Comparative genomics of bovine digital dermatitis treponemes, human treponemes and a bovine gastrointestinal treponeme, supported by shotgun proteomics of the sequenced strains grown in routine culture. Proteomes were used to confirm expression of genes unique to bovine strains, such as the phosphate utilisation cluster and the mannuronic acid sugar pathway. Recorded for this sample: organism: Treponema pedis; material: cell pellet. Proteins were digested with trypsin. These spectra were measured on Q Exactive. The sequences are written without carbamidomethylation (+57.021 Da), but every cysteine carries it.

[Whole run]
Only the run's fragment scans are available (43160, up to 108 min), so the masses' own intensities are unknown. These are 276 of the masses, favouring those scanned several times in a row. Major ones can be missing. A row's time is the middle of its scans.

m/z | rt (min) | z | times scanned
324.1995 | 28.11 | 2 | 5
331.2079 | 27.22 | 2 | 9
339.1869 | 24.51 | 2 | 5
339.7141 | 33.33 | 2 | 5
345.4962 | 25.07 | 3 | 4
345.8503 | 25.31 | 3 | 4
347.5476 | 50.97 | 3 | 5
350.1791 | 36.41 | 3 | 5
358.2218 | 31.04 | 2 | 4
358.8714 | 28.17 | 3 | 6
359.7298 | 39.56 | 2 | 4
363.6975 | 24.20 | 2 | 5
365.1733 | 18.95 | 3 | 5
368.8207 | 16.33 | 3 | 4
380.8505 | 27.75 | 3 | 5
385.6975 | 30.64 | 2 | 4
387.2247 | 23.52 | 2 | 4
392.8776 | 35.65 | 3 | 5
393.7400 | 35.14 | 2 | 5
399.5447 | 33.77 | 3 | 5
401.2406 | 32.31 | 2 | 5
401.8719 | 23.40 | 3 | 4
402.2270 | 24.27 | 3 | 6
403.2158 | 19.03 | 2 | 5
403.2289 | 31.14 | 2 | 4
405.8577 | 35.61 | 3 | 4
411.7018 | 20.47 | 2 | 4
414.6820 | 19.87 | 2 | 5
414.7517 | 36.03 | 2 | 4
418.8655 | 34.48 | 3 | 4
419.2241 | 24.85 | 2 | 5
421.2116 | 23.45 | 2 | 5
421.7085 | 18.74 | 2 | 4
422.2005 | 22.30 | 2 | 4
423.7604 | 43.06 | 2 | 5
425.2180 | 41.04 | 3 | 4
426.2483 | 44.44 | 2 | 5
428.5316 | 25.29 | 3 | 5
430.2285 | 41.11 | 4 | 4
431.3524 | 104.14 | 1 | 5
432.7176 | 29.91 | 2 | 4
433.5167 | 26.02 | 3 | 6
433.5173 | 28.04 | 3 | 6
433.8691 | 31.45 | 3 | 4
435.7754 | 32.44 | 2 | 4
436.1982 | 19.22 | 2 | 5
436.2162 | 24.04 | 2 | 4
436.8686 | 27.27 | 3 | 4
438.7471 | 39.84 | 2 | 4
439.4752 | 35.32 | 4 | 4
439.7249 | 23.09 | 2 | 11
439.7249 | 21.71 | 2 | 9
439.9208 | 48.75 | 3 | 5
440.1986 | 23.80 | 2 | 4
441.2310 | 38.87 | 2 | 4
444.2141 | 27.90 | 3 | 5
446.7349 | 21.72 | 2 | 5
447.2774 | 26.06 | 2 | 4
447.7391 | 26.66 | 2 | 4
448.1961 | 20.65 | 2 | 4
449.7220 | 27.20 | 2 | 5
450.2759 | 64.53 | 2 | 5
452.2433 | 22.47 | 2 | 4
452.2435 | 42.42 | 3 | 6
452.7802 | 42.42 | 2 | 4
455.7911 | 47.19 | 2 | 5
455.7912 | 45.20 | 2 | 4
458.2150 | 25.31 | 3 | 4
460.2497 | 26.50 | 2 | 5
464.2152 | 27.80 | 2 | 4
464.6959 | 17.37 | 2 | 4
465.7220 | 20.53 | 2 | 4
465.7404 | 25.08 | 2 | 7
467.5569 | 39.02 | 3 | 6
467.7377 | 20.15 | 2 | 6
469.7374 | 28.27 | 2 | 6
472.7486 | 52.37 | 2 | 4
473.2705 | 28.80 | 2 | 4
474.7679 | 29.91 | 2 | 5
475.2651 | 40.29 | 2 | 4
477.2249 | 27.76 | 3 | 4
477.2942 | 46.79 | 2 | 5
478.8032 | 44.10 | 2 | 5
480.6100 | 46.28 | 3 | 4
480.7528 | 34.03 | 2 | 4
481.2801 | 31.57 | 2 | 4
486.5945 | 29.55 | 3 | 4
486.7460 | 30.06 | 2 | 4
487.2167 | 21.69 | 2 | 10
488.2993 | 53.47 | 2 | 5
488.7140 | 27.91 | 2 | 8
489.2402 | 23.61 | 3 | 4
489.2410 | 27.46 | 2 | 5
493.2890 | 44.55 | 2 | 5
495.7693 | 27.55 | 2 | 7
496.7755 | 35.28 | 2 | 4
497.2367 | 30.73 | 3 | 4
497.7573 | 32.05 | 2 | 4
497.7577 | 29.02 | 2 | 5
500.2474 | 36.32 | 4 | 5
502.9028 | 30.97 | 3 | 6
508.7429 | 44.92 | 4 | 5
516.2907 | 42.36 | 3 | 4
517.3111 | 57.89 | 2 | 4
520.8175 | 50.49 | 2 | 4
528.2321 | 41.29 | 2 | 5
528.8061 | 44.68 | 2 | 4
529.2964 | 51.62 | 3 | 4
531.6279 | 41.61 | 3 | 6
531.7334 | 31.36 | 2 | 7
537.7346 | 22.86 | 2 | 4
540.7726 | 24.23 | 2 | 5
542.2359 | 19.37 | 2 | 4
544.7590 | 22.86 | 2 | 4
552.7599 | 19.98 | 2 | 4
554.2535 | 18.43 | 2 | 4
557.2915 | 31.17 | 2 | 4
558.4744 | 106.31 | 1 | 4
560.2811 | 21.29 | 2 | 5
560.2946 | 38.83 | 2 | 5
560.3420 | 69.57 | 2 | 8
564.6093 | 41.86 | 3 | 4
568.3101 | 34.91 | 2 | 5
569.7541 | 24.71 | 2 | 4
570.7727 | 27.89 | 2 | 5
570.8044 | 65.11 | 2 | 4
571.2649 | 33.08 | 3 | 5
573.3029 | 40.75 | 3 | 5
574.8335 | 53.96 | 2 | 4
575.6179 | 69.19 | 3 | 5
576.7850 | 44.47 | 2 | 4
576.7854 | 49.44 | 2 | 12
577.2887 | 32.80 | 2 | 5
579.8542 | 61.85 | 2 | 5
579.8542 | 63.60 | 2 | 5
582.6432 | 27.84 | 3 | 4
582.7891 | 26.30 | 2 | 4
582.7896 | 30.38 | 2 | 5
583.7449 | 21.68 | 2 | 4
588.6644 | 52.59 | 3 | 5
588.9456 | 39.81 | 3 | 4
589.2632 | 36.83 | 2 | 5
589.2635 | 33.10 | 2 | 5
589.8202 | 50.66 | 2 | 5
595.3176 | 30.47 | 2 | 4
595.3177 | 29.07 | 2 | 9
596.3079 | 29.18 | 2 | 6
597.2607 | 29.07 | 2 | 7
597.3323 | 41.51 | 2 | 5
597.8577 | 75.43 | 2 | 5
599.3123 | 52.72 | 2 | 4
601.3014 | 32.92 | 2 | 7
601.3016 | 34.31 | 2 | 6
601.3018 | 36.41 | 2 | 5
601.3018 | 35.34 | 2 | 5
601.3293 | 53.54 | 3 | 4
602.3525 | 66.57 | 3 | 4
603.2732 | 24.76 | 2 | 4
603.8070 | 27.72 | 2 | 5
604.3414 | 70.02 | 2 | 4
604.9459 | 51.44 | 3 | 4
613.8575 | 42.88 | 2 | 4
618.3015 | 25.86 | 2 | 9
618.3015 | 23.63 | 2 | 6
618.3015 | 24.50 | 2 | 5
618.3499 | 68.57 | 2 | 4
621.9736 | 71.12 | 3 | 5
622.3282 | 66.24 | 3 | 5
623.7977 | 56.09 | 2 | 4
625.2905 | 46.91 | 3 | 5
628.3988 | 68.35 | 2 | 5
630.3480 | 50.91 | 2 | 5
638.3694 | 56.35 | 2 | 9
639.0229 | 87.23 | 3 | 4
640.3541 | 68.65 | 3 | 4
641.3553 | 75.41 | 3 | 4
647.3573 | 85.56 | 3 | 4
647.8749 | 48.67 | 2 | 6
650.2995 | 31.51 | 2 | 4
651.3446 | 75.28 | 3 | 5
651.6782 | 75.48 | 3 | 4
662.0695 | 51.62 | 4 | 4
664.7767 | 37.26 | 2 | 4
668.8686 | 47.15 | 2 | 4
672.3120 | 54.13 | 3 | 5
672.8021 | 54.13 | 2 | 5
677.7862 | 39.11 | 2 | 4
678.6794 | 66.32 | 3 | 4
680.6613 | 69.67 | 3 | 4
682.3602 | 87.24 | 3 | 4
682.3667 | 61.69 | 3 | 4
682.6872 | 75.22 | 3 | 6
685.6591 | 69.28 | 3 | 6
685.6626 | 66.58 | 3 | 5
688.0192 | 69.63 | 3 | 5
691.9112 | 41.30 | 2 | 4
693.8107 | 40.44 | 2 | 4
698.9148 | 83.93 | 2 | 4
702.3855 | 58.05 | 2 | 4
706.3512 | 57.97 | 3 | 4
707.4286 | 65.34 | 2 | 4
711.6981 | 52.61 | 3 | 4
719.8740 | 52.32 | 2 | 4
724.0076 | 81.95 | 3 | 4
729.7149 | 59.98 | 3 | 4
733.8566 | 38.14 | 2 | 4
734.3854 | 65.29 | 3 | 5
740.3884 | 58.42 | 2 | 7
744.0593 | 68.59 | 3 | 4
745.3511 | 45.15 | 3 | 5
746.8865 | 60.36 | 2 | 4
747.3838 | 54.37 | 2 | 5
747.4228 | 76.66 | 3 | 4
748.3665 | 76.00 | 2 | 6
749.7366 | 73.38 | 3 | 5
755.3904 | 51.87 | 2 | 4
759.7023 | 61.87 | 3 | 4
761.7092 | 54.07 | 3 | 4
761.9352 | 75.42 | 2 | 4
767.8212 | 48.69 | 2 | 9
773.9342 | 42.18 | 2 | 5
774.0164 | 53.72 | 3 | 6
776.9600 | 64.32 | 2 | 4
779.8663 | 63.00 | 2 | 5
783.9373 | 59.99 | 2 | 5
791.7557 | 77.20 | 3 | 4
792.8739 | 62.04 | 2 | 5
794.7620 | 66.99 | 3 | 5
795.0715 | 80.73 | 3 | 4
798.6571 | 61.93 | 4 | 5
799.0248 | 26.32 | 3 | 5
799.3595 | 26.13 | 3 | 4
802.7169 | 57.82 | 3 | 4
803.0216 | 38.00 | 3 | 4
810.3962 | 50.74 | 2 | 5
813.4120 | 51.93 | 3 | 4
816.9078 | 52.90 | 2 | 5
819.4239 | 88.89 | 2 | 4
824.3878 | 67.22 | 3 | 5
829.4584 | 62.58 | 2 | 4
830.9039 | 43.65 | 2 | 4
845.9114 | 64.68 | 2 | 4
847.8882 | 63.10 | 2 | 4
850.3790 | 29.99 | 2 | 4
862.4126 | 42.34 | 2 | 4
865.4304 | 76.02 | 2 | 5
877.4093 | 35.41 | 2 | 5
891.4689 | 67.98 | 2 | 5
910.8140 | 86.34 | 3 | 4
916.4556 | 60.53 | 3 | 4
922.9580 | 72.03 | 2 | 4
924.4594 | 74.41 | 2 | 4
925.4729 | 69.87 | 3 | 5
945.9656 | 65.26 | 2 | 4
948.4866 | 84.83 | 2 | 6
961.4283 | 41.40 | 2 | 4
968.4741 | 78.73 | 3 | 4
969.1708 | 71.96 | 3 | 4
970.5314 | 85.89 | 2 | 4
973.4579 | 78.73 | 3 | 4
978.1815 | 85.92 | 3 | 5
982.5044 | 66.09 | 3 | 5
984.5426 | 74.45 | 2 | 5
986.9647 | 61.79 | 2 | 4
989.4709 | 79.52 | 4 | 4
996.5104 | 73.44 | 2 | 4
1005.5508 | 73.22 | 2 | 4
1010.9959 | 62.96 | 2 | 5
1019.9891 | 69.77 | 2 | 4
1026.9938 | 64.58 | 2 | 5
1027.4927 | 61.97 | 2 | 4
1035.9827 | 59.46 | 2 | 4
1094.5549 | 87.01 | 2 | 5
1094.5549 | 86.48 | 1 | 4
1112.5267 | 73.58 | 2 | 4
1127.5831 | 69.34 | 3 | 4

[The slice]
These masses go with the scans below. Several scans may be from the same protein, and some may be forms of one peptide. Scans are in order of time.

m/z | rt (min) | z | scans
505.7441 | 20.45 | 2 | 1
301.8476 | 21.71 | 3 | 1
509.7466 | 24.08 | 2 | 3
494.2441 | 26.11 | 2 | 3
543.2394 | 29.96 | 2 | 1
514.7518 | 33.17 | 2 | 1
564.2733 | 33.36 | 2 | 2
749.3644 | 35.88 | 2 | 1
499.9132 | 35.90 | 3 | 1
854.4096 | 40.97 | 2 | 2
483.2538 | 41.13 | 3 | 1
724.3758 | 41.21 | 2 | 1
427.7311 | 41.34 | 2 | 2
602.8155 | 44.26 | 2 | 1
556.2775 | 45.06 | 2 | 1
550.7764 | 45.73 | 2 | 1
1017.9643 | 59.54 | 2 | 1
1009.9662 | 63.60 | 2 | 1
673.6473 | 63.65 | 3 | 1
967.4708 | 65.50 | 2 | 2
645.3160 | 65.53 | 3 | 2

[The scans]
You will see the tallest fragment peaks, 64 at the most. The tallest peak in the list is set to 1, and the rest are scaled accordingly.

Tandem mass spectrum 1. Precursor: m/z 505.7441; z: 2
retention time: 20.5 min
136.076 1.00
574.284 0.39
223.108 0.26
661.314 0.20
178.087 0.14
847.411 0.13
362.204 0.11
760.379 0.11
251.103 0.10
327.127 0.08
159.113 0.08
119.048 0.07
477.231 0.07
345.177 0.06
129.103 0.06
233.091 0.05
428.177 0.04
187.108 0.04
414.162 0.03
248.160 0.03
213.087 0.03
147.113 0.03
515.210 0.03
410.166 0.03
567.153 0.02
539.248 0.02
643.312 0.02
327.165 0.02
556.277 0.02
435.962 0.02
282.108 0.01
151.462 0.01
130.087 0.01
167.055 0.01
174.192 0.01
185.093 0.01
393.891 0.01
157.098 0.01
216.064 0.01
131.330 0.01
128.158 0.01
Fragment ions:
ion	m/z
y1+ +K	147.113
y2+ +T	248.160
y3+ +N	362.204
y4+ +D	477.231
y5+ +P	574.284
y6+ +S	661.314
y7+ +V	760.379
y8+ +S	847.411
b2+ +YS	251.103
y1-H2O+	129.103
y1-NH3+	130.087
y3-NH3+	345.177
y5-H2O+	556.277
y6-H2O+	643.312
b2-H2O+	233.091
a2+	223.108
SP-CO internal	157.098
SV-CO internal	159.113
SP internal	185.093
SV internal	187.108
PD internal	213.087
PDN internal	327.127
SPDN internal	414.162
PDNT internal	428.177
Imm-Y	136.076
Suggested sequence: YSVSPDNTK
Confidence in the match: secure
Alternatives: none close

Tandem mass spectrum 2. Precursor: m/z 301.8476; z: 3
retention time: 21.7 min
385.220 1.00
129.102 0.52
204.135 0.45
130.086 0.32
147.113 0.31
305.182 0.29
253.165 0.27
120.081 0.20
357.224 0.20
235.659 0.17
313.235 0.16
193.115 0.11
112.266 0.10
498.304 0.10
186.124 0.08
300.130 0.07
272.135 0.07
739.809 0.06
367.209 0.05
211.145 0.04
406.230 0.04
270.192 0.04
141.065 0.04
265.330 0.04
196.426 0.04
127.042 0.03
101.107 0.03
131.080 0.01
Fragment ions:
ion	m/z
y1+ +K	147.113
y2+ +G	204.135
y3+ +T	305.182
y4+ +T	406.230
b2+ +IR	270.192
b3+ +D	385.220
b3++	193.115
b4+ +L	498.304
y1-H2O+	129.102
y1-NH3+	130.086
y2-H2O+	186.124
b2-NH3+	253.165
b3-H2O+	367.209
a3+	357.224
RD internal	272.135
Imm-K	101.107
Suggested sequence: IRDLTTGK
Confidence in the match: secure
Alternatives: none close

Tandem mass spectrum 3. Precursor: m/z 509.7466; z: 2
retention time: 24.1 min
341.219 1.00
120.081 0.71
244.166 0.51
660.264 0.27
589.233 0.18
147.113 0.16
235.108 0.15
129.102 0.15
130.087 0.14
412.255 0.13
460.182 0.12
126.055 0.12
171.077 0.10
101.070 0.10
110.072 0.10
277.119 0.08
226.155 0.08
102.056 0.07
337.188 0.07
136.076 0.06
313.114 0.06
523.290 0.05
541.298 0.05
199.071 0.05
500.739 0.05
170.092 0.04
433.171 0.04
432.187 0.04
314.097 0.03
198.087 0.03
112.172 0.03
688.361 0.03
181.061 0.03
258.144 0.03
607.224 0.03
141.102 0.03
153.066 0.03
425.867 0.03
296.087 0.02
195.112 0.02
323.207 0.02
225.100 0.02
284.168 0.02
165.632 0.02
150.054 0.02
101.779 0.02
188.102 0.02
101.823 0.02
Fragment ions:
ion	m/z
y1+ +K	147.113
y2+ +P	244.166
y3+ +P	341.219
y4+ +A	412.255
y5+ +E	541.298
y6+ +F	688.361
b5+	607.224
y1-H2O+	129.102
y1-NH3+	130.087
y2-H2O+	226.155
y3-H2O+	323.207
y5-H2O+	523.290
b2-H2O+	198.087
b2-NH3+	199.071
b3-H2O+	313.114
b3-NH3+	314.097
b4-H2O+	460.182
b5-H2O+	589.233
b6-H2O+	660.264
a1+	101.070
a2+	188.102
precursor-H2O++	500.739
PP internal	195.112
FE internal	277.119
Imm-E	102.056
Imm-F	120.081
Suggested sequence: QSDFEAPPK
Confidence in the match: secure
Alternatives: none close

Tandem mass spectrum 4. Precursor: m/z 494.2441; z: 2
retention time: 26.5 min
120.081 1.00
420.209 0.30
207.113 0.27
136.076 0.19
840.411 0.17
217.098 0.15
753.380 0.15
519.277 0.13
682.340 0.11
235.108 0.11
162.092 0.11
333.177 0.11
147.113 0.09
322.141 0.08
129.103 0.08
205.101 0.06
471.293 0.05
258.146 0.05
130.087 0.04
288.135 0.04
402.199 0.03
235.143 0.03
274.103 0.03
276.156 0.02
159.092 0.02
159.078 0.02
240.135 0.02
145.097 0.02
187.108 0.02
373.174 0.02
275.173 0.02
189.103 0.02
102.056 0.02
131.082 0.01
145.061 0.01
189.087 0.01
Fragment ions:
ion	m/z
y1+ +K	147.113
y2+ +E	276.156
y3+ +G	333.177
y4+ +S	420.209
y5+ +V	519.277
y6+ +Y	682.340
y7+ +A	753.380
y8+ +S	840.411
b2+ +FS	235.108
y1-H2O+	129.103
y1-NH3+	130.087
y2-H2O+	258.146
y4-H2O+	402.199
b2-H2O+	217.098
b3-H2O+	288.135
a2+	207.113
SA-CO internal	131.082
SG internal	145.061
SA internal	159.078
VS internal	187.108
SGE internal	274.103
SAY internal	322.141
VSGE internal	373.174
Imm-E	102.056
Imm-F	120.081
Imm-Y	136.076
Suggested sequence: FSAYVSGEK
Confidence in the match: secure
Alternatives: none close

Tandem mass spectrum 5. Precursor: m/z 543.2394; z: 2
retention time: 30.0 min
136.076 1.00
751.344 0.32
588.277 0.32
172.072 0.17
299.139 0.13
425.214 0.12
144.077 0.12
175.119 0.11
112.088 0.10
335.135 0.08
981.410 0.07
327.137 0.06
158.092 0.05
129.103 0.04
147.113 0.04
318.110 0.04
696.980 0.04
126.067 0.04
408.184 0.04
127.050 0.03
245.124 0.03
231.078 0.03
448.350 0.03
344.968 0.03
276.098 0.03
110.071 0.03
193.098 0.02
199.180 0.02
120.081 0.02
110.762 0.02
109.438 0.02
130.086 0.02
Fragment ions:
ion	m/z
y1+ +R	175.119
y3+ +YS	425.214
y4+ +Y	588.277
y5+ +Y	751.344
b2+ +NG	172.072
b3+ +Y	335.135
y1-NH3+	158.092
y2-NH3+	245.124
y3-NH3+	408.184
b3-NH3+	318.110
a2+	144.077
YY-CO internal	299.139
YY internal	327.137
Imm-R-NH3	112.088
Imm-Y	136.076
Suggested sequence: NGYYYYSR
Confidence in the match: secure
Alternatives: none close

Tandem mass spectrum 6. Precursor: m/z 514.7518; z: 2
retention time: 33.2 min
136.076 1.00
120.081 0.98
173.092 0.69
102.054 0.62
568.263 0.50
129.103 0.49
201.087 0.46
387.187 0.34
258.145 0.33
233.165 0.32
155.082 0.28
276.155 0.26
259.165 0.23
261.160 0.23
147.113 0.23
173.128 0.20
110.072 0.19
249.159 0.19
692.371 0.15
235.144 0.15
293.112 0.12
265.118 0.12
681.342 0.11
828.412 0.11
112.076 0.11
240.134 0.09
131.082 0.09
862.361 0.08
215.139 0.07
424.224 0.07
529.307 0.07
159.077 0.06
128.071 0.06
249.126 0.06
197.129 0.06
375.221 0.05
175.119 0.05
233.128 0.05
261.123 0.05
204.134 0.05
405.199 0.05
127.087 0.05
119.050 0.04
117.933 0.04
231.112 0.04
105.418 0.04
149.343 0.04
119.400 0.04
Fragment ions:
ion	m/z
y1+ +K	147.113
y2+ +E	276.155
y3+ +E	405.199
y4+ +Y	568.263
y5+ +I	681.342
y6+ +F	828.412
b2+ +AE	201.087
y1-H2O+	129.103
y2-H2O+	258.145
y3-H2O+	387.187
a2+	173.092
FI-CO internal	233.165
FI internal	261.160
YE-CO internal	265.118
YE internal	293.112
FIY internal	424.224
Imm-E	102.054
Imm-F	120.081
Imm-Y	136.076
Suggested sequence: AEFIYEEK
Confidence in the match: secure
Alternatives: none close

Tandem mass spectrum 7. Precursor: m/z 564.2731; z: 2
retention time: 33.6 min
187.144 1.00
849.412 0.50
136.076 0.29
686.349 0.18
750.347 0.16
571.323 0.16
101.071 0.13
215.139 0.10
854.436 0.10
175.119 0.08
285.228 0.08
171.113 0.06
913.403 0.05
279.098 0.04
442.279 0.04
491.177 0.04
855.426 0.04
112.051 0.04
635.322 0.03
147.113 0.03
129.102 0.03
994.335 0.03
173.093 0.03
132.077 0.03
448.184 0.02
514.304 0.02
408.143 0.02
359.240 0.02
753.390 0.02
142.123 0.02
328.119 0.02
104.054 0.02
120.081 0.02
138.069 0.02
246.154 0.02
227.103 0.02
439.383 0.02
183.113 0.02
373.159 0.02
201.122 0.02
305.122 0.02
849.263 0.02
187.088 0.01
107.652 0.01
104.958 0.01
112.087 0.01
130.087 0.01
Fragment ions:
ion	m/z
y1+ +R	175.119
y2+ +A	246.154
y3+ +I	359.240
y5+ +EM[Oxidation]	635.322
y6+ +D	750.347
y7+ +Y	913.403
b2+ +TL	215.139
y4-CH4SO+	442.279
y5-CH4SO+	571.323
y6-CH4SO+	686.349
y7-CH4SO+	849.412
a2+	187.144
YD internal	279.098
YDE internal	408.143
Imm-M	104.054
Imm-R-NH3	112.087
Imm-Y	136.076
Suggested sequence: TLYDEM[Oxidation]IAR
Confidence in the match: secure
Alternatives: none close

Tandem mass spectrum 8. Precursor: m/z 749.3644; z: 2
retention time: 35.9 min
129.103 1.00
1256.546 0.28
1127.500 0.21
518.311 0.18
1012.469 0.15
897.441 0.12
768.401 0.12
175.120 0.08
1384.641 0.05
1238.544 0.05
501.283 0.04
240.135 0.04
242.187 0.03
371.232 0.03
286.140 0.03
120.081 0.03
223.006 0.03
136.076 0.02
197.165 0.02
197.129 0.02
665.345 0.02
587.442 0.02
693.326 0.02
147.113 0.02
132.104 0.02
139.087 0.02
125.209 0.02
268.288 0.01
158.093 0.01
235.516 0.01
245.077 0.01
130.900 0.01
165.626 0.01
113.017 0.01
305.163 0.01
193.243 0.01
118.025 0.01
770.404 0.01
Fragment ions:
ion	m/z
y1+ +R	175.120
y4+ +PVF	518.311
y6+ +SY	768.401
y7+ +E	897.441
y8+ +D	1012.469
y9+ +D	1127.500
y10+ +E	1256.546
y11+ +K	1384.641
b2+ +IK	242.187
b3+ +E	371.232
y1-NH3+	158.093
y2-NH3+	305.163
y4-NH3+	501.283
y10-H2O+	1238.544
PV internal	197.129
ED internal	245.077
Imm-F	120.081
Imm-Y	136.076
Suggested sequence: IKEDDESYPVFR
Confidence in the match: secure
Alternatives: none close

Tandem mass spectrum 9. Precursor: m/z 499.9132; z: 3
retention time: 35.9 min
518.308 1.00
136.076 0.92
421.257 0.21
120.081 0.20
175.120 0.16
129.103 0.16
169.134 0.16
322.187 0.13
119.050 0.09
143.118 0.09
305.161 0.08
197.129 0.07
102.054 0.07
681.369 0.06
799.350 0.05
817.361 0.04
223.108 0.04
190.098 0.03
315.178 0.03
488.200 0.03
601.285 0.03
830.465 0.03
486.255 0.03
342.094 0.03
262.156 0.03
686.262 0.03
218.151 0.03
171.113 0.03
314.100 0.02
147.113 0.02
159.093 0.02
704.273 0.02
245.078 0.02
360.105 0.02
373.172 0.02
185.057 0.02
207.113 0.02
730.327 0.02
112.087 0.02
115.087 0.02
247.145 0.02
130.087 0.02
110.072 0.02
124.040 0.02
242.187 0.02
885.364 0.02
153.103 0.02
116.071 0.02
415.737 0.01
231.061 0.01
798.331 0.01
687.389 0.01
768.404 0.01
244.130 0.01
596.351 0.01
Same neutral mass as scan 8, at another charge and at about the same time. The peaks in common include that scan's b2+, y1+, y4+ and y6+.
Fragment ions:
ion	m/z
y1+ +R	175.120
y2+ +F	322.187
y3+ +V	421.257
y4+ +P	518.308
y5+ +Y	681.369
y6+ +S	768.404
b2+ +IK	242.187
b4+ +ED	486.255
b5+ +D	601.285
b6+ +E	730.327
b7+ +S	817.361
y2-NH3+	305.161
b7-H2O+	799.350
PV-CO internal	169.134
PV internal	197.129
DD internal	231.061
ED internal	245.078
VF internal	247.145
EDD-H2O internal	342.094
EDD internal	360.105
KED internal	373.172
KEDD internal	488.200
Imm-E	102.054
Imm-R-NH3	112.087
Imm-F	120.081
Imm-Y	136.076
Suggested sequence: IKEDDESYPVFR
Confidence in the match: secure
Alternatives: none close

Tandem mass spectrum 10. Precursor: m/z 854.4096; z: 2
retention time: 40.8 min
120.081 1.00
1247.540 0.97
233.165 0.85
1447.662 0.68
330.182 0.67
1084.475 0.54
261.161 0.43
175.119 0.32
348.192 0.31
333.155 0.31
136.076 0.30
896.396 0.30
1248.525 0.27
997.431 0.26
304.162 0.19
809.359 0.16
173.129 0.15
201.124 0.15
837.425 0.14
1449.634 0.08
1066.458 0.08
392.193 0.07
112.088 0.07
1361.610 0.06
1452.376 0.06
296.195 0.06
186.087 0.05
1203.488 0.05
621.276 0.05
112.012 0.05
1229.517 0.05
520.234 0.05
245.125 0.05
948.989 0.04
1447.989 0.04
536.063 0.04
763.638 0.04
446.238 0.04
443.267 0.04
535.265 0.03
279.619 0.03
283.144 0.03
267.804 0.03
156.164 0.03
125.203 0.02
Fragment ions:
ion	m/z
y1+ +R	175.119
y2+ +E	304.162
y4+ +SE	520.234
y5+ +T	621.276
y7+ +ST	809.359
y8+ +S	896.396
y9+ +T	997.431
y10+ +S	1084.475
y11+ +Y	1247.540
y13+ +SI	1447.662
b2+ +FI	261.161
b3+ +S	348.192
y10-H2O+	1066.458
y11-H2O+	1229.517
b3-H2O+	330.182
b4-H2O+	443.267
a2+	233.165
IS-CO internal	173.129
IS internal	201.124
Imm-R-NH3	112.088
Imm-F	120.081
Imm-Y	136.076
Suggested sequence: FISIYSTSSTTSEER
Confidence in the match: secure
Alternatives: none close

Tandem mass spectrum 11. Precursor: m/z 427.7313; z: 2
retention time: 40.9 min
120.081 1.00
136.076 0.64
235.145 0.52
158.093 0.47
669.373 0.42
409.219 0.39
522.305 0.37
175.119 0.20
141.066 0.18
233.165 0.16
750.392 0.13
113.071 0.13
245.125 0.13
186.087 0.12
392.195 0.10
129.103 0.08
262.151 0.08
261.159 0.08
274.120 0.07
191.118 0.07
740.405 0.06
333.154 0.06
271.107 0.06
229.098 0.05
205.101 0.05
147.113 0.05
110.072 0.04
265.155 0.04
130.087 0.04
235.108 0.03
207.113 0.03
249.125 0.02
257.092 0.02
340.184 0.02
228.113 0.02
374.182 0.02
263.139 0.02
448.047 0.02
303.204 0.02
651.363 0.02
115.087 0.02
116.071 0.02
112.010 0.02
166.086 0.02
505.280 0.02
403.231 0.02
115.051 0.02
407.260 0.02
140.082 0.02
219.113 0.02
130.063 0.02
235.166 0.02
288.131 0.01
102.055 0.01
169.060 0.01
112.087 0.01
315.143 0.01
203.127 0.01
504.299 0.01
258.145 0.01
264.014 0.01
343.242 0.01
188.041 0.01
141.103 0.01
Fragment ions:
ion	m/z
y1+ +R	175.119
y2+ +S	262.151
y3+ +F	409.219
y4+ +I	522.305
y5+ +F	669.373
y6+ +A	740.405
b2+ +NA	186.087
b3+ +F	333.154
y2-NH3+	245.125
y3-NH3+	392.195
y4-H2O+	504.299
y4-NH3+	505.280
y5-H2O+	651.363
b2-NH3+	169.060
b3-H2O+	315.143
a2+	158.093
AF-CO internal	191.118
FS-CO internal	207.113
AF internal	219.113
FI-CO internal	233.165
FS internal	235.108
FI internal	261.159
Imm-R-NH3	112.087
Imm-F	120.081
Suggested sequence: NAFIFSR
Confidence in the match: secure
Alternatives: none close

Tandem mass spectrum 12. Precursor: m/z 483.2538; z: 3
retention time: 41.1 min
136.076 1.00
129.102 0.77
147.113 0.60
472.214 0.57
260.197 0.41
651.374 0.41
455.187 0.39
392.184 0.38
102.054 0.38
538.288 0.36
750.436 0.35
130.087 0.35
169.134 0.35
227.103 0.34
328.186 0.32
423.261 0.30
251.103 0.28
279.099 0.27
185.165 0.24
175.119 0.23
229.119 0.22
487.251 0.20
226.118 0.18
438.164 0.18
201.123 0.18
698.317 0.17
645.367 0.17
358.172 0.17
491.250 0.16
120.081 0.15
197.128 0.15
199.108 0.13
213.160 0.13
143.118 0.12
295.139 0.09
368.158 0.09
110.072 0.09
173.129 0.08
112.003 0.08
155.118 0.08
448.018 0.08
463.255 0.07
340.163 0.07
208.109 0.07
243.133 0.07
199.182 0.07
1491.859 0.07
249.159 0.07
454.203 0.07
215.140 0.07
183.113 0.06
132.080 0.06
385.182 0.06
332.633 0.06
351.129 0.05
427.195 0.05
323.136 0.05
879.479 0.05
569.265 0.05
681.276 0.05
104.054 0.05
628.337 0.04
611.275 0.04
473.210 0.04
Fragment ions:
ion	m/z
y1+ +K	147.113
y2+ +L	260.197
y3+ +Y	423.261
y4+ +D	538.288
y5+ +I	651.374
y6+ +V	750.436
y7+ +E	879.479
b3+ +DKN	358.172
b4+ +N	472.214
b5+ +P	569.265
b6+ +E	698.317
y1-H2O+	129.102
y1-NH3+	130.087
b2-H2O+	226.118
b2-NH3+	227.103
b3-H2O+	340.163
b4-H2O+	454.203
b4-NH3+	455.187
b6-NH3+	681.276
VI-CO internal	185.165
EV-CO internal	201.123
VI internal	213.160
EV internal	229.119
DY-CO internal	251.103
DY internal	279.099
VID internal	328.186
IDY internal	392.184
VIDY internal	491.250
Imm-E	102.054
Imm-Y	136.076
Suggested sequence: DKNNPEVIDYLK
Confidence in the match: secure
Alternatives: none close

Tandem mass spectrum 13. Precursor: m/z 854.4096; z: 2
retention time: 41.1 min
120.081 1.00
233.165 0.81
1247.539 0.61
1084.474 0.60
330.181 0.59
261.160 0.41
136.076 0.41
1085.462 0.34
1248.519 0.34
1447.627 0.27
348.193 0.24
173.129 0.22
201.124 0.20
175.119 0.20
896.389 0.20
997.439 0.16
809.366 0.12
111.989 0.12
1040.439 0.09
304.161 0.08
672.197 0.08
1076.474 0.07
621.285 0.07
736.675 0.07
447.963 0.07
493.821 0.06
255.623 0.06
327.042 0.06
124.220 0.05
The same precursor as scan 10 and at about the same time. The peaks in common include scan 10's y1+, y2+, y5+, y7+, y8+, y9+, y10+ and y11+.
Fragment ions:
ion	m/z
y1+ +R	175.119
y2+ +E	304.161
y5+ +TSE	621.285
y7+ +ST	809.366
y8+ +S	896.389
y9+ +T	997.439
y10+ +S	1084.474
y11+ +Y	1247.539
y13+ +SI	1447.627
b2+ +FI	261.160
b3+ +S	348.193
b3-H2O+	330.181
a2+	233.165
IS-CO internal	173.129
IS internal	201.124
Imm-F	120.081
Imm-Y	136.076
Suggested sequence: FISIYSTSSTTSEER
Confidence in the match: secure
Alternatives: none close

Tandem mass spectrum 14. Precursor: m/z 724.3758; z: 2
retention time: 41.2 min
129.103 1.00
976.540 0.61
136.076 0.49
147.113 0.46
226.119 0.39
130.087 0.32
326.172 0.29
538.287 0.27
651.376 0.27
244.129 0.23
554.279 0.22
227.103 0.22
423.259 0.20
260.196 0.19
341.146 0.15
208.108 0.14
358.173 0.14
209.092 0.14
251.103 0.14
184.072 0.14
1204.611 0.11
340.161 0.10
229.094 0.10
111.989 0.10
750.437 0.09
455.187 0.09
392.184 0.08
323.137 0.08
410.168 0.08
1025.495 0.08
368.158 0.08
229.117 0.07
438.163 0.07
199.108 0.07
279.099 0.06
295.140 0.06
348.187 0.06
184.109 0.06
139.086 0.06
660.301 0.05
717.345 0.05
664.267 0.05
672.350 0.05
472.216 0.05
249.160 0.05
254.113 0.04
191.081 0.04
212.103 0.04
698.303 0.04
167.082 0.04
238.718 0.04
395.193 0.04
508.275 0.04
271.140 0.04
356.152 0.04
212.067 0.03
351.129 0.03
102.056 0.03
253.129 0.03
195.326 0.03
Same neutral mass as scan 12, at another charge and at about the same time. Shared peaks include that scan's b4+, b6+, y1+, y2+, y3+, y4+, y5+ and y6+.
Fragment ions:
ion	m/z
y1+ +K	147.113
y2+ +L	260.196
y3+ +Y	423.259
y4+ +D	538.287
y5+ +I	651.376
y6+ +V	750.437
y8+ +PE	976.540
y10+ +NN	1204.611
b2+ +DK	244.129
b3+ +N	358.173
b4+ +N	472.216
b6+ +PE	698.303
b9+ +VID	1025.495
y1-H2O+	129.103
y1-NH3+	130.087
b2-H2O+	226.119
b2-NH3+	227.103
b3-H2O+	340.161
b3-NH3+	341.146
b4-NH3+	455.187
NP-CO internal	184.109
NP internal	212.103
NN internal	229.094
EV internal	229.117
DY-CO internal	251.103
DY internal	279.099
PEV internal	326.172
IDY internal	392.184
PEVID internal	554.279
PEVIDY internal	717.345
Imm-E	102.056
Imm-Y	136.076
Suggested sequence: DKNNPEVIDYLK
Confidence in the match: secure
Alternatives: none close

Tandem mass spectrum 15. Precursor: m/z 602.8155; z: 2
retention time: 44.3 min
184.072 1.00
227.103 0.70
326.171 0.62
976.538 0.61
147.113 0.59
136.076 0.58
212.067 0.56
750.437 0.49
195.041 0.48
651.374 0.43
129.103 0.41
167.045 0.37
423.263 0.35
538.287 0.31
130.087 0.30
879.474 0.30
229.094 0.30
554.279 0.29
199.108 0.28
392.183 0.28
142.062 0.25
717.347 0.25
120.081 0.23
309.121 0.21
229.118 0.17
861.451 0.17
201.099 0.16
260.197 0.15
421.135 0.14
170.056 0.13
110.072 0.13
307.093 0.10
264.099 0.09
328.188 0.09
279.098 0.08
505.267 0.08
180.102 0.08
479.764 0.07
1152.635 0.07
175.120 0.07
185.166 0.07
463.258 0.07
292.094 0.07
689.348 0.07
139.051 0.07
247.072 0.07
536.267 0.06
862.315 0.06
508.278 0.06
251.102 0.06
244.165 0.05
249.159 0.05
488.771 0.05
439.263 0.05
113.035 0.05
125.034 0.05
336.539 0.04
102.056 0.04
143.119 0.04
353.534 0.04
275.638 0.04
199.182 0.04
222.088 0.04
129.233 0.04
Compared with scan 14, the neutral mass is about 243.12 Da lighter. The peaks in common include scan 14's y1+, y2+, y3+, y4+, y5+, y6+ and y8+. Shifted by that mass: scan 14's b4+ to 229.094 (b2+ here).
Fragment ions:
ion	m/z
y1+ +K	147.113
y2+ +L	260.197
y3+ +Y	423.263
y4+ +D	538.287
y5+ +I	651.374
y6+ +V	750.437
y7+ +E	879.474
y8+ +P	976.538
y8++	488.771
b2+ +NN	229.094
y1-H2O+	129.103
y1-NH3+	130.087
y8-H2O++	479.764
b2-NH3+	212.067
b3-NH3+	309.121
a2+	201.099
PE-CO internal	199.108
PE internal	227.103
EV internal	229.118
DY-CO internal	251.102
DY internal	279.098
PEV internal	326.171
VID internal	328.188
IDY internal	392.183
IDYL internal	505.267
PEVID internal	554.279
PEVIDY internal	717.347
Imm-E	102.056
Imm-Y	136.076
Suggested sequence: NNPEVIDYLK
Confidence in the match: secure
Alternatives: none close

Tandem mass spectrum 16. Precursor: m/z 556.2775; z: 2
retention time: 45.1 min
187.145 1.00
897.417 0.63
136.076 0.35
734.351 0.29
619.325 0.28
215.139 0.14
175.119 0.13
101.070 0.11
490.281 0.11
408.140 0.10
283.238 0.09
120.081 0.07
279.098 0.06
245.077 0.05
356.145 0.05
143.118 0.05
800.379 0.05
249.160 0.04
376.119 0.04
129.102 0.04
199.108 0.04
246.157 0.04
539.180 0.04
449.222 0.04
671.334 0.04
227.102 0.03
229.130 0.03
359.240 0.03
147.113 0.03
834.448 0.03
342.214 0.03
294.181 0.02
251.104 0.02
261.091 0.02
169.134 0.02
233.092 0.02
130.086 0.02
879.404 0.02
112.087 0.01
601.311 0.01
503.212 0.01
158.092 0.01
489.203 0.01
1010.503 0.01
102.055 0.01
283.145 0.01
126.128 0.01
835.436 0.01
Against scan 7, the neutral mass is about 15.99 Da lighter. The peaks in common include scan 7's b2+, y1+, y2+ and y3+. Moved by the same mass: scan 7's y5+ to 619.325, y6+ to 734.351, y7+ to 897.417.
Fragment ions:
ion	m/z
y1+ +R	175.119
y2+ +A	246.157
y3+ +I	359.240
y4+ +M	490.281
y5+ +E	619.325
y6+ +D	734.351
y7+ +Y	897.417
y8+ +L	1010.503
b2+ +TL	215.139
y1-NH3+	158.092
y2-NH3+	229.130
y3-NH3+	342.214
y5-H2O+	601.311
y7-H2O+	879.404
a2+	187.145
DE internal	245.077
YD-CO internal	251.104
EM internal	261.091
YD internal	279.098
DEM internal	376.119
YDE internal	408.140
DEMI internal	489.203
YDEM internal	539.180
Imm-E	102.055
Imm-R-NH3	112.087
Imm-Y	136.076
Suggested sequence: TLYDEMIAR
Confidence in the match: secure
Alternatives: none close

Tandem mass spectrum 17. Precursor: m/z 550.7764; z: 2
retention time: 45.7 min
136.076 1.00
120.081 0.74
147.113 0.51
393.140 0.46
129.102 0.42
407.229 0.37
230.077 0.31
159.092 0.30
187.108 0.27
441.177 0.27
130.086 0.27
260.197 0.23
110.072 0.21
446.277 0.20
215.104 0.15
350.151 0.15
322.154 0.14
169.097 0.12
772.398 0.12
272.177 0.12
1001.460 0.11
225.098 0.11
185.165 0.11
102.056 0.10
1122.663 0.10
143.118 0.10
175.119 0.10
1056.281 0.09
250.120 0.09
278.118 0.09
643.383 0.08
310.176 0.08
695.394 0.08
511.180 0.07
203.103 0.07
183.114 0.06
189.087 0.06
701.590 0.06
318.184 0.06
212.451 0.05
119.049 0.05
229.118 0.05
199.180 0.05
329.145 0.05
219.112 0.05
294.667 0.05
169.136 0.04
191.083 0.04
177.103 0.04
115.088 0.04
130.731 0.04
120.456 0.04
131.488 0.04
Fragment ions:
ion	m/z
y1+ +K	147.113
y2+ +L	260.197
y3+ +W	446.277
y5+ +YY	772.398
y7+ +DN	1001.460
b2+ +VD	215.104
b3+ +N	329.145
y1-H2O+	129.102
y1-NH3+	130.086
a2+	187.108
DNY internal	393.140
NYY internal	441.177
Imm-Y	136.076
Imm-W	159.092
Suggested sequence: VDNYYWLK
Confidence in the match: secure
Alternatives: none close

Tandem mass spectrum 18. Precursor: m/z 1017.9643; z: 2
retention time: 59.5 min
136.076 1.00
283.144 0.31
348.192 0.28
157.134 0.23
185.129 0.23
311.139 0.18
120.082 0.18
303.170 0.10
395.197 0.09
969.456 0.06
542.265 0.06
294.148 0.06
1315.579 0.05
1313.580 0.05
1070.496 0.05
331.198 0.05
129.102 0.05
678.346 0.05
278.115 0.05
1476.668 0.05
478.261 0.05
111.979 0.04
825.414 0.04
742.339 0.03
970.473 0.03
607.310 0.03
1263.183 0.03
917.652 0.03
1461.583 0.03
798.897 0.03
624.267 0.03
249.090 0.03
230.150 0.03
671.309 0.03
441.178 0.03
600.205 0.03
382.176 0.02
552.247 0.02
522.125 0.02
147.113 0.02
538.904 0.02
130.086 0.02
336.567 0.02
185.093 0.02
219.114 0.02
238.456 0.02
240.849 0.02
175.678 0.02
Fragment ions:
ion	m/z
y1+ +K	147.113
y2+ +M[Oxidation]	294.148
y3+ +T	395.197
y4+ +F	542.265
y5+ +E	671.309
y6+ +A	742.339
b2+ +AI	185.129
b3+ +Y	348.192
y1-H2O+	129.102
y1-NH3+	130.086
y2-CH4SO+	230.150
y3-CH4SO+	331.198
y5-CH4SO+	607.310
y6-CH4SO+	678.346
y7-CH4SO+	825.414
y13-CH4SO+	1476.668
a2+	157.134
FA internal	219.114
TM[Oxidation] internal	249.090
YN internal	278.115
YF-CO internal	283.144
YF internal	311.139
Imm-F	120.082
Imm-Y	136.076
Suggested sequence: AIYFYNETGSFAEFTM[Oxidation]K
Confidence in the match: secure
Alternatives: none close

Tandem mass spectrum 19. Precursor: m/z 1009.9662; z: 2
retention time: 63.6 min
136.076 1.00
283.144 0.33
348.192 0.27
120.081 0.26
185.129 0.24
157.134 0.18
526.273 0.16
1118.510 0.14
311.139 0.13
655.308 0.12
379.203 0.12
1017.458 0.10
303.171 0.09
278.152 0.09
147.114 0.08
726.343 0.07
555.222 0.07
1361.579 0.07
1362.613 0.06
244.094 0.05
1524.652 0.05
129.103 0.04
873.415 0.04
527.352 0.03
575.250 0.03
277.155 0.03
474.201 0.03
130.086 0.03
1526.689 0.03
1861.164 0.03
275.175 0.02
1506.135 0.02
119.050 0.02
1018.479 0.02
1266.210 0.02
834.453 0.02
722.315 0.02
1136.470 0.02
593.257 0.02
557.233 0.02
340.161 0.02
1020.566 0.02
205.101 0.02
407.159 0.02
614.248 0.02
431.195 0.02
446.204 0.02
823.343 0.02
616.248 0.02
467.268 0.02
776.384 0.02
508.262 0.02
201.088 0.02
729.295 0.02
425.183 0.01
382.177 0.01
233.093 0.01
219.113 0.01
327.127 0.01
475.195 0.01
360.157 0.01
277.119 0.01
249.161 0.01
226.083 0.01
Relative to scan 18, this peptide measures about 16.00 Da lighter. The peaks in common include that scan's b2+, b3+ and y1+. Moved by the same mass: that scan's y2+ to 278.152, y3+ to 379.203, y4+ to 526.273, y5+ to 655.308, y6+ to 726.343.
Fragment ions:
ion	m/z
y1+ +K	147.114
y2+ +M	278.152
y3+ +T	379.203
y4+ +F	526.273
y5+ +E	655.308
y6+ +A	726.343
y7+ +F	873.415
y9+ +GS	1017.458
y10+ +T	1118.510
y12+ +NE	1361.579
y13+ +Y	1524.652
b2+ +AI	185.129
b3+ +Y	348.192
y1-H2O+	129.103
y1-NH3+	130.086
y4-H2O+	508.262
a2+	157.134
AE internal	201.088
TM-CO internal	205.101
FA internal	219.113
NE-H2O internal	226.083
TM internal	233.093
NE internal	244.094
IY-CO internal	249.161
EF internal	277.119
IY internal	277.155
YF-CO internal	283.144
YF internal	311.139
FYN internal	425.183
YFY internal	474.201
Imm-F	120.081
Imm-Y	136.076
Suggested sequence: AIYFYNETGSFAEFTMK
Confidence in the match: secure
Alternatives: none close

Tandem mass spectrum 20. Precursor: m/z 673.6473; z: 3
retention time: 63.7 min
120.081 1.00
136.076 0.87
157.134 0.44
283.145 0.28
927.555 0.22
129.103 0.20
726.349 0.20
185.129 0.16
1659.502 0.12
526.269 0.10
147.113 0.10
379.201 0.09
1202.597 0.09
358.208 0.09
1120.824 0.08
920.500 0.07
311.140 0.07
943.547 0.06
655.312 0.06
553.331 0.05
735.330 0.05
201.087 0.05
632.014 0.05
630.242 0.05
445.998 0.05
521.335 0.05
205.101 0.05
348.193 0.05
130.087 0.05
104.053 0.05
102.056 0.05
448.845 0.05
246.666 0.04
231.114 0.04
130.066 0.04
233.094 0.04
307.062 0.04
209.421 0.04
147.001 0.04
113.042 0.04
The same neutral mass as scan 19, in a different charge state and at about the same time. The peaks in common include that scan's b2+, b3+, y1+, y3+, y4+, y5+ and y6+.
Fragment ions:
ion	m/z
y1+ +K	147.113
y3+ +TM	379.201
y4+ +F	526.269
y5+ +E	655.312
y6+ +A	726.349
b2+ +AI	185.129
b3+ +Y	348.193
y1-H2O+	129.103
y1-NH3+	130.087
a2+	157.134
AE internal	201.087
TM-CO internal	205.101
TM internal	233.094
YF-CO internal	283.145
YF internal	311.140
Imm-E	102.056
Imm-M	104.053
Imm-F	120.081
Imm-Y	136.076
Suggested sequence: AIYFYNETGSFAEFTMK
Confidence in the match: probable
Alternatives: none close

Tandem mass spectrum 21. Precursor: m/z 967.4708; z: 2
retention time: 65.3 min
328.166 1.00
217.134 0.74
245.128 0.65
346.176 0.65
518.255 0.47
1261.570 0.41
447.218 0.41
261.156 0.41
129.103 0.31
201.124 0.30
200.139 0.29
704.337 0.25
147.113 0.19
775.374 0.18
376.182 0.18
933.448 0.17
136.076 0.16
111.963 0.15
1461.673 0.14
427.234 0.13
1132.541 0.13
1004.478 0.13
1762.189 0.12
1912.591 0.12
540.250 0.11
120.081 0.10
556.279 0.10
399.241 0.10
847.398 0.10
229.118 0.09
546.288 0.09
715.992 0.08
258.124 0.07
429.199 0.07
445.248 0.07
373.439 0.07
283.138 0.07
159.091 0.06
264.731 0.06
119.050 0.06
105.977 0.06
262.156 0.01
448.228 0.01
Fragment ions:
ion	m/z
y1+ +K	147.113
y2+ +N	261.156
y3+ +D	376.182
y4+ +A	447.218
y5+ +A	518.255
y6+ +W	704.337
y7+ +A	775.374
y9+ +SA	933.448
y10+ +A	1004.478
y12+ +GA	1132.541
y13+ +E	1261.570
b2+ +DL	229.118
y1-H2O+	129.103
b5-H2O+	556.279
a2+	201.124
PF-CO internal	217.134
PF internal	245.128
AW internal	258.124
PFT-H2O internal	328.166
PFT internal	346.176
PFTV internal	445.248
Imm-F	120.081
Imm-W	159.091
Suggested sequence: DLPFTVEGAASAAWAADNK
Confidence in the match: secure
Alternatives: none close

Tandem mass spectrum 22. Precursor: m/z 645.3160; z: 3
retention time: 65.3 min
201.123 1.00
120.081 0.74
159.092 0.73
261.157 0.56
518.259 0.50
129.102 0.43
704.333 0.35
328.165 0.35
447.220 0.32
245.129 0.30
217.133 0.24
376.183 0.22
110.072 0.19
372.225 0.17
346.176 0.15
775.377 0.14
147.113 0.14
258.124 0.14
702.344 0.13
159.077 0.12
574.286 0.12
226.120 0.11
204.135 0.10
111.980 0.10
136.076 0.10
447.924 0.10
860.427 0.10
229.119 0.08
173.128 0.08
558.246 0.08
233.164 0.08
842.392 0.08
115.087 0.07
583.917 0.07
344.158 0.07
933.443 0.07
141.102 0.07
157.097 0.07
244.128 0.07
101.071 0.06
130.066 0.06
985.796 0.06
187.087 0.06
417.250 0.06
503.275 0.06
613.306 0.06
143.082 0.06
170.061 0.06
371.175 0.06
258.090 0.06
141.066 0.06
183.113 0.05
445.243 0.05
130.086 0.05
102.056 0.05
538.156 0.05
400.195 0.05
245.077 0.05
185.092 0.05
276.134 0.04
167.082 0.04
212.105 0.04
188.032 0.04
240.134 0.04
Same neutral mass as scan 21, in a different charge state and at about the same time. The peaks in common include that scan's y1+, y2+, y3+, y4+, y5+, y6+, y7+ and y9+.
Fragment ions:
ion	m/z
y1+ +K	147.113
y2+ +N	261.157
y3+ +D	376.183
y4+ +A	447.220
y5+ +A	518.259
y6+ +W	704.333
y7+ +A	775.377
y9+ +SA	933.443
b2+ +DL	229.119
b5+ +PFT	574.286
y1-H2O+	129.102
y1-NH3+	130.086
y2-NH3+	244.128
y6-NH3++	344.158
a2+	201.123
AA-CO internal	115.087
AS-H2O internal	141.066
AA internal	143.082
AS internal	159.077
PF-CO internal	217.133
PF internal	245.129
AW internal	258.124
PFT-H2O internal	328.165
PFT internal	346.176
PFTV internal	445.243
Imm-E	102.056
Imm-F	120.081
Imm-W	159.092
Suggested sequence: DLPFTVEGAASAAWAADNK
Confidence in the match: secure
Alternatives: none close

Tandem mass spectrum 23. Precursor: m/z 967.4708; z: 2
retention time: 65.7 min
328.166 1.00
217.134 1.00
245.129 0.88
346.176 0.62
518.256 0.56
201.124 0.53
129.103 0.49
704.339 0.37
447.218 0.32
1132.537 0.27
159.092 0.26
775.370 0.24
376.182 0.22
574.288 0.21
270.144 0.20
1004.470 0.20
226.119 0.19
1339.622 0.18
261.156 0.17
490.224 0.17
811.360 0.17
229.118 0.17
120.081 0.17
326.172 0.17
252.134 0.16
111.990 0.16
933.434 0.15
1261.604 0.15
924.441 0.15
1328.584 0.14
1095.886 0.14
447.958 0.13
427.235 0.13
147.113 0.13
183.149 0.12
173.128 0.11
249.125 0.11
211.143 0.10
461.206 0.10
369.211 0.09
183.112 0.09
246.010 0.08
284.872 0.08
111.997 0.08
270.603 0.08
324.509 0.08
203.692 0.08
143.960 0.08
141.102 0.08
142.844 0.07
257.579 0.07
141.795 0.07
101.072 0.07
The same precursor as scan 21 and at about the same time. Shared peaks include scan 21's y3+, y4+, y5+, y6+, y7+, y9+, y10+ and y12+.
Fragment ions:
ion	m/z
y1+ +K	147.113
y2+ +N	261.156
y3+ +D	376.182
y4+ +A	447.218
y5+ +A	518.256
y6+ +W	704.339
y7+ +A	775.370
y9+ +SA	933.434
y10+ +A	1004.470
y12+ +GA	1132.537
b2+ +DL	229.118
b3+ +P	326.172
b5+ +FT	574.288
y1-H2O+	129.103
a2+	201.124
PFT-H2O internal	328.166
PFT internal	346.176
Imm-F	120.081
Imm-W	159.092
Suggested sequence: DLPFTVEGAASAAWAADNK
Confidence in the match: secure
Alternatives: none close

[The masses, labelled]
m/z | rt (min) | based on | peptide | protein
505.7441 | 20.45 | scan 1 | YSVSPDNTK | ptrB
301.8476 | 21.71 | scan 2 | IRDLTTGK | ptrB
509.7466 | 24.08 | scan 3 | QSDFEAPPK | ptrB
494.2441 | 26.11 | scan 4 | FSAYVSGEK | ptrB
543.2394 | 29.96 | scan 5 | NGYYYYSR | ptrB
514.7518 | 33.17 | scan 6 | AEFIYEEK | ptrB
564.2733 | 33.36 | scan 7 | TLYDEM[Oxidation]IAR | ptrB
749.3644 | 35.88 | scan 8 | IKEDDESYPVFR | ptrB
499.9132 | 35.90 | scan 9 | IKEDDESYPVFR | ptrB
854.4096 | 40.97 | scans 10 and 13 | FISIYSTSSTTSEER | ptrB
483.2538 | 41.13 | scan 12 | DKNNPEVIDYLK | ptrB
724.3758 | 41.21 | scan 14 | DKNNPEVIDYLK | ptrB
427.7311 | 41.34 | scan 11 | NAFIFSR | ptrB
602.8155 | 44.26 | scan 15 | NNPEVIDYLK | ptrB
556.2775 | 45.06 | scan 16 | TLYDEMIAR | ptrB
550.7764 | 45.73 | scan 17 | VDNYYWLK | ptrB
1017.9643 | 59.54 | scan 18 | AIYFYNETGSFAEFTM[Oxidation]K | ptrB
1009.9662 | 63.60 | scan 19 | AIYFYNETGSFAEFTMK | ptrB
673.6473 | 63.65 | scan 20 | AIYFYNETGSFAEFTMK | ptrB
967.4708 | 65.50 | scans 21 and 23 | DLPFTVEGAASAAWAADNK | ptrB
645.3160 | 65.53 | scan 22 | DLPFTVEGAASAAWAADNK | ptrB

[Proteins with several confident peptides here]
- Scans 1, 2, 3, 4, 5, 6, 7, 8, 9, 10, 11, 12, 13, 14, 15, 16, 17, 18, 19, 20, 21, 22 and 23: 15 peptides of Protease 2 (ptrB, S5ZKZ4, Treponema pedis). These scans cover residues 37-45, 61-80, 99-127, 162-221, 247-254, 258-266 and 270-284 of its 715 residues.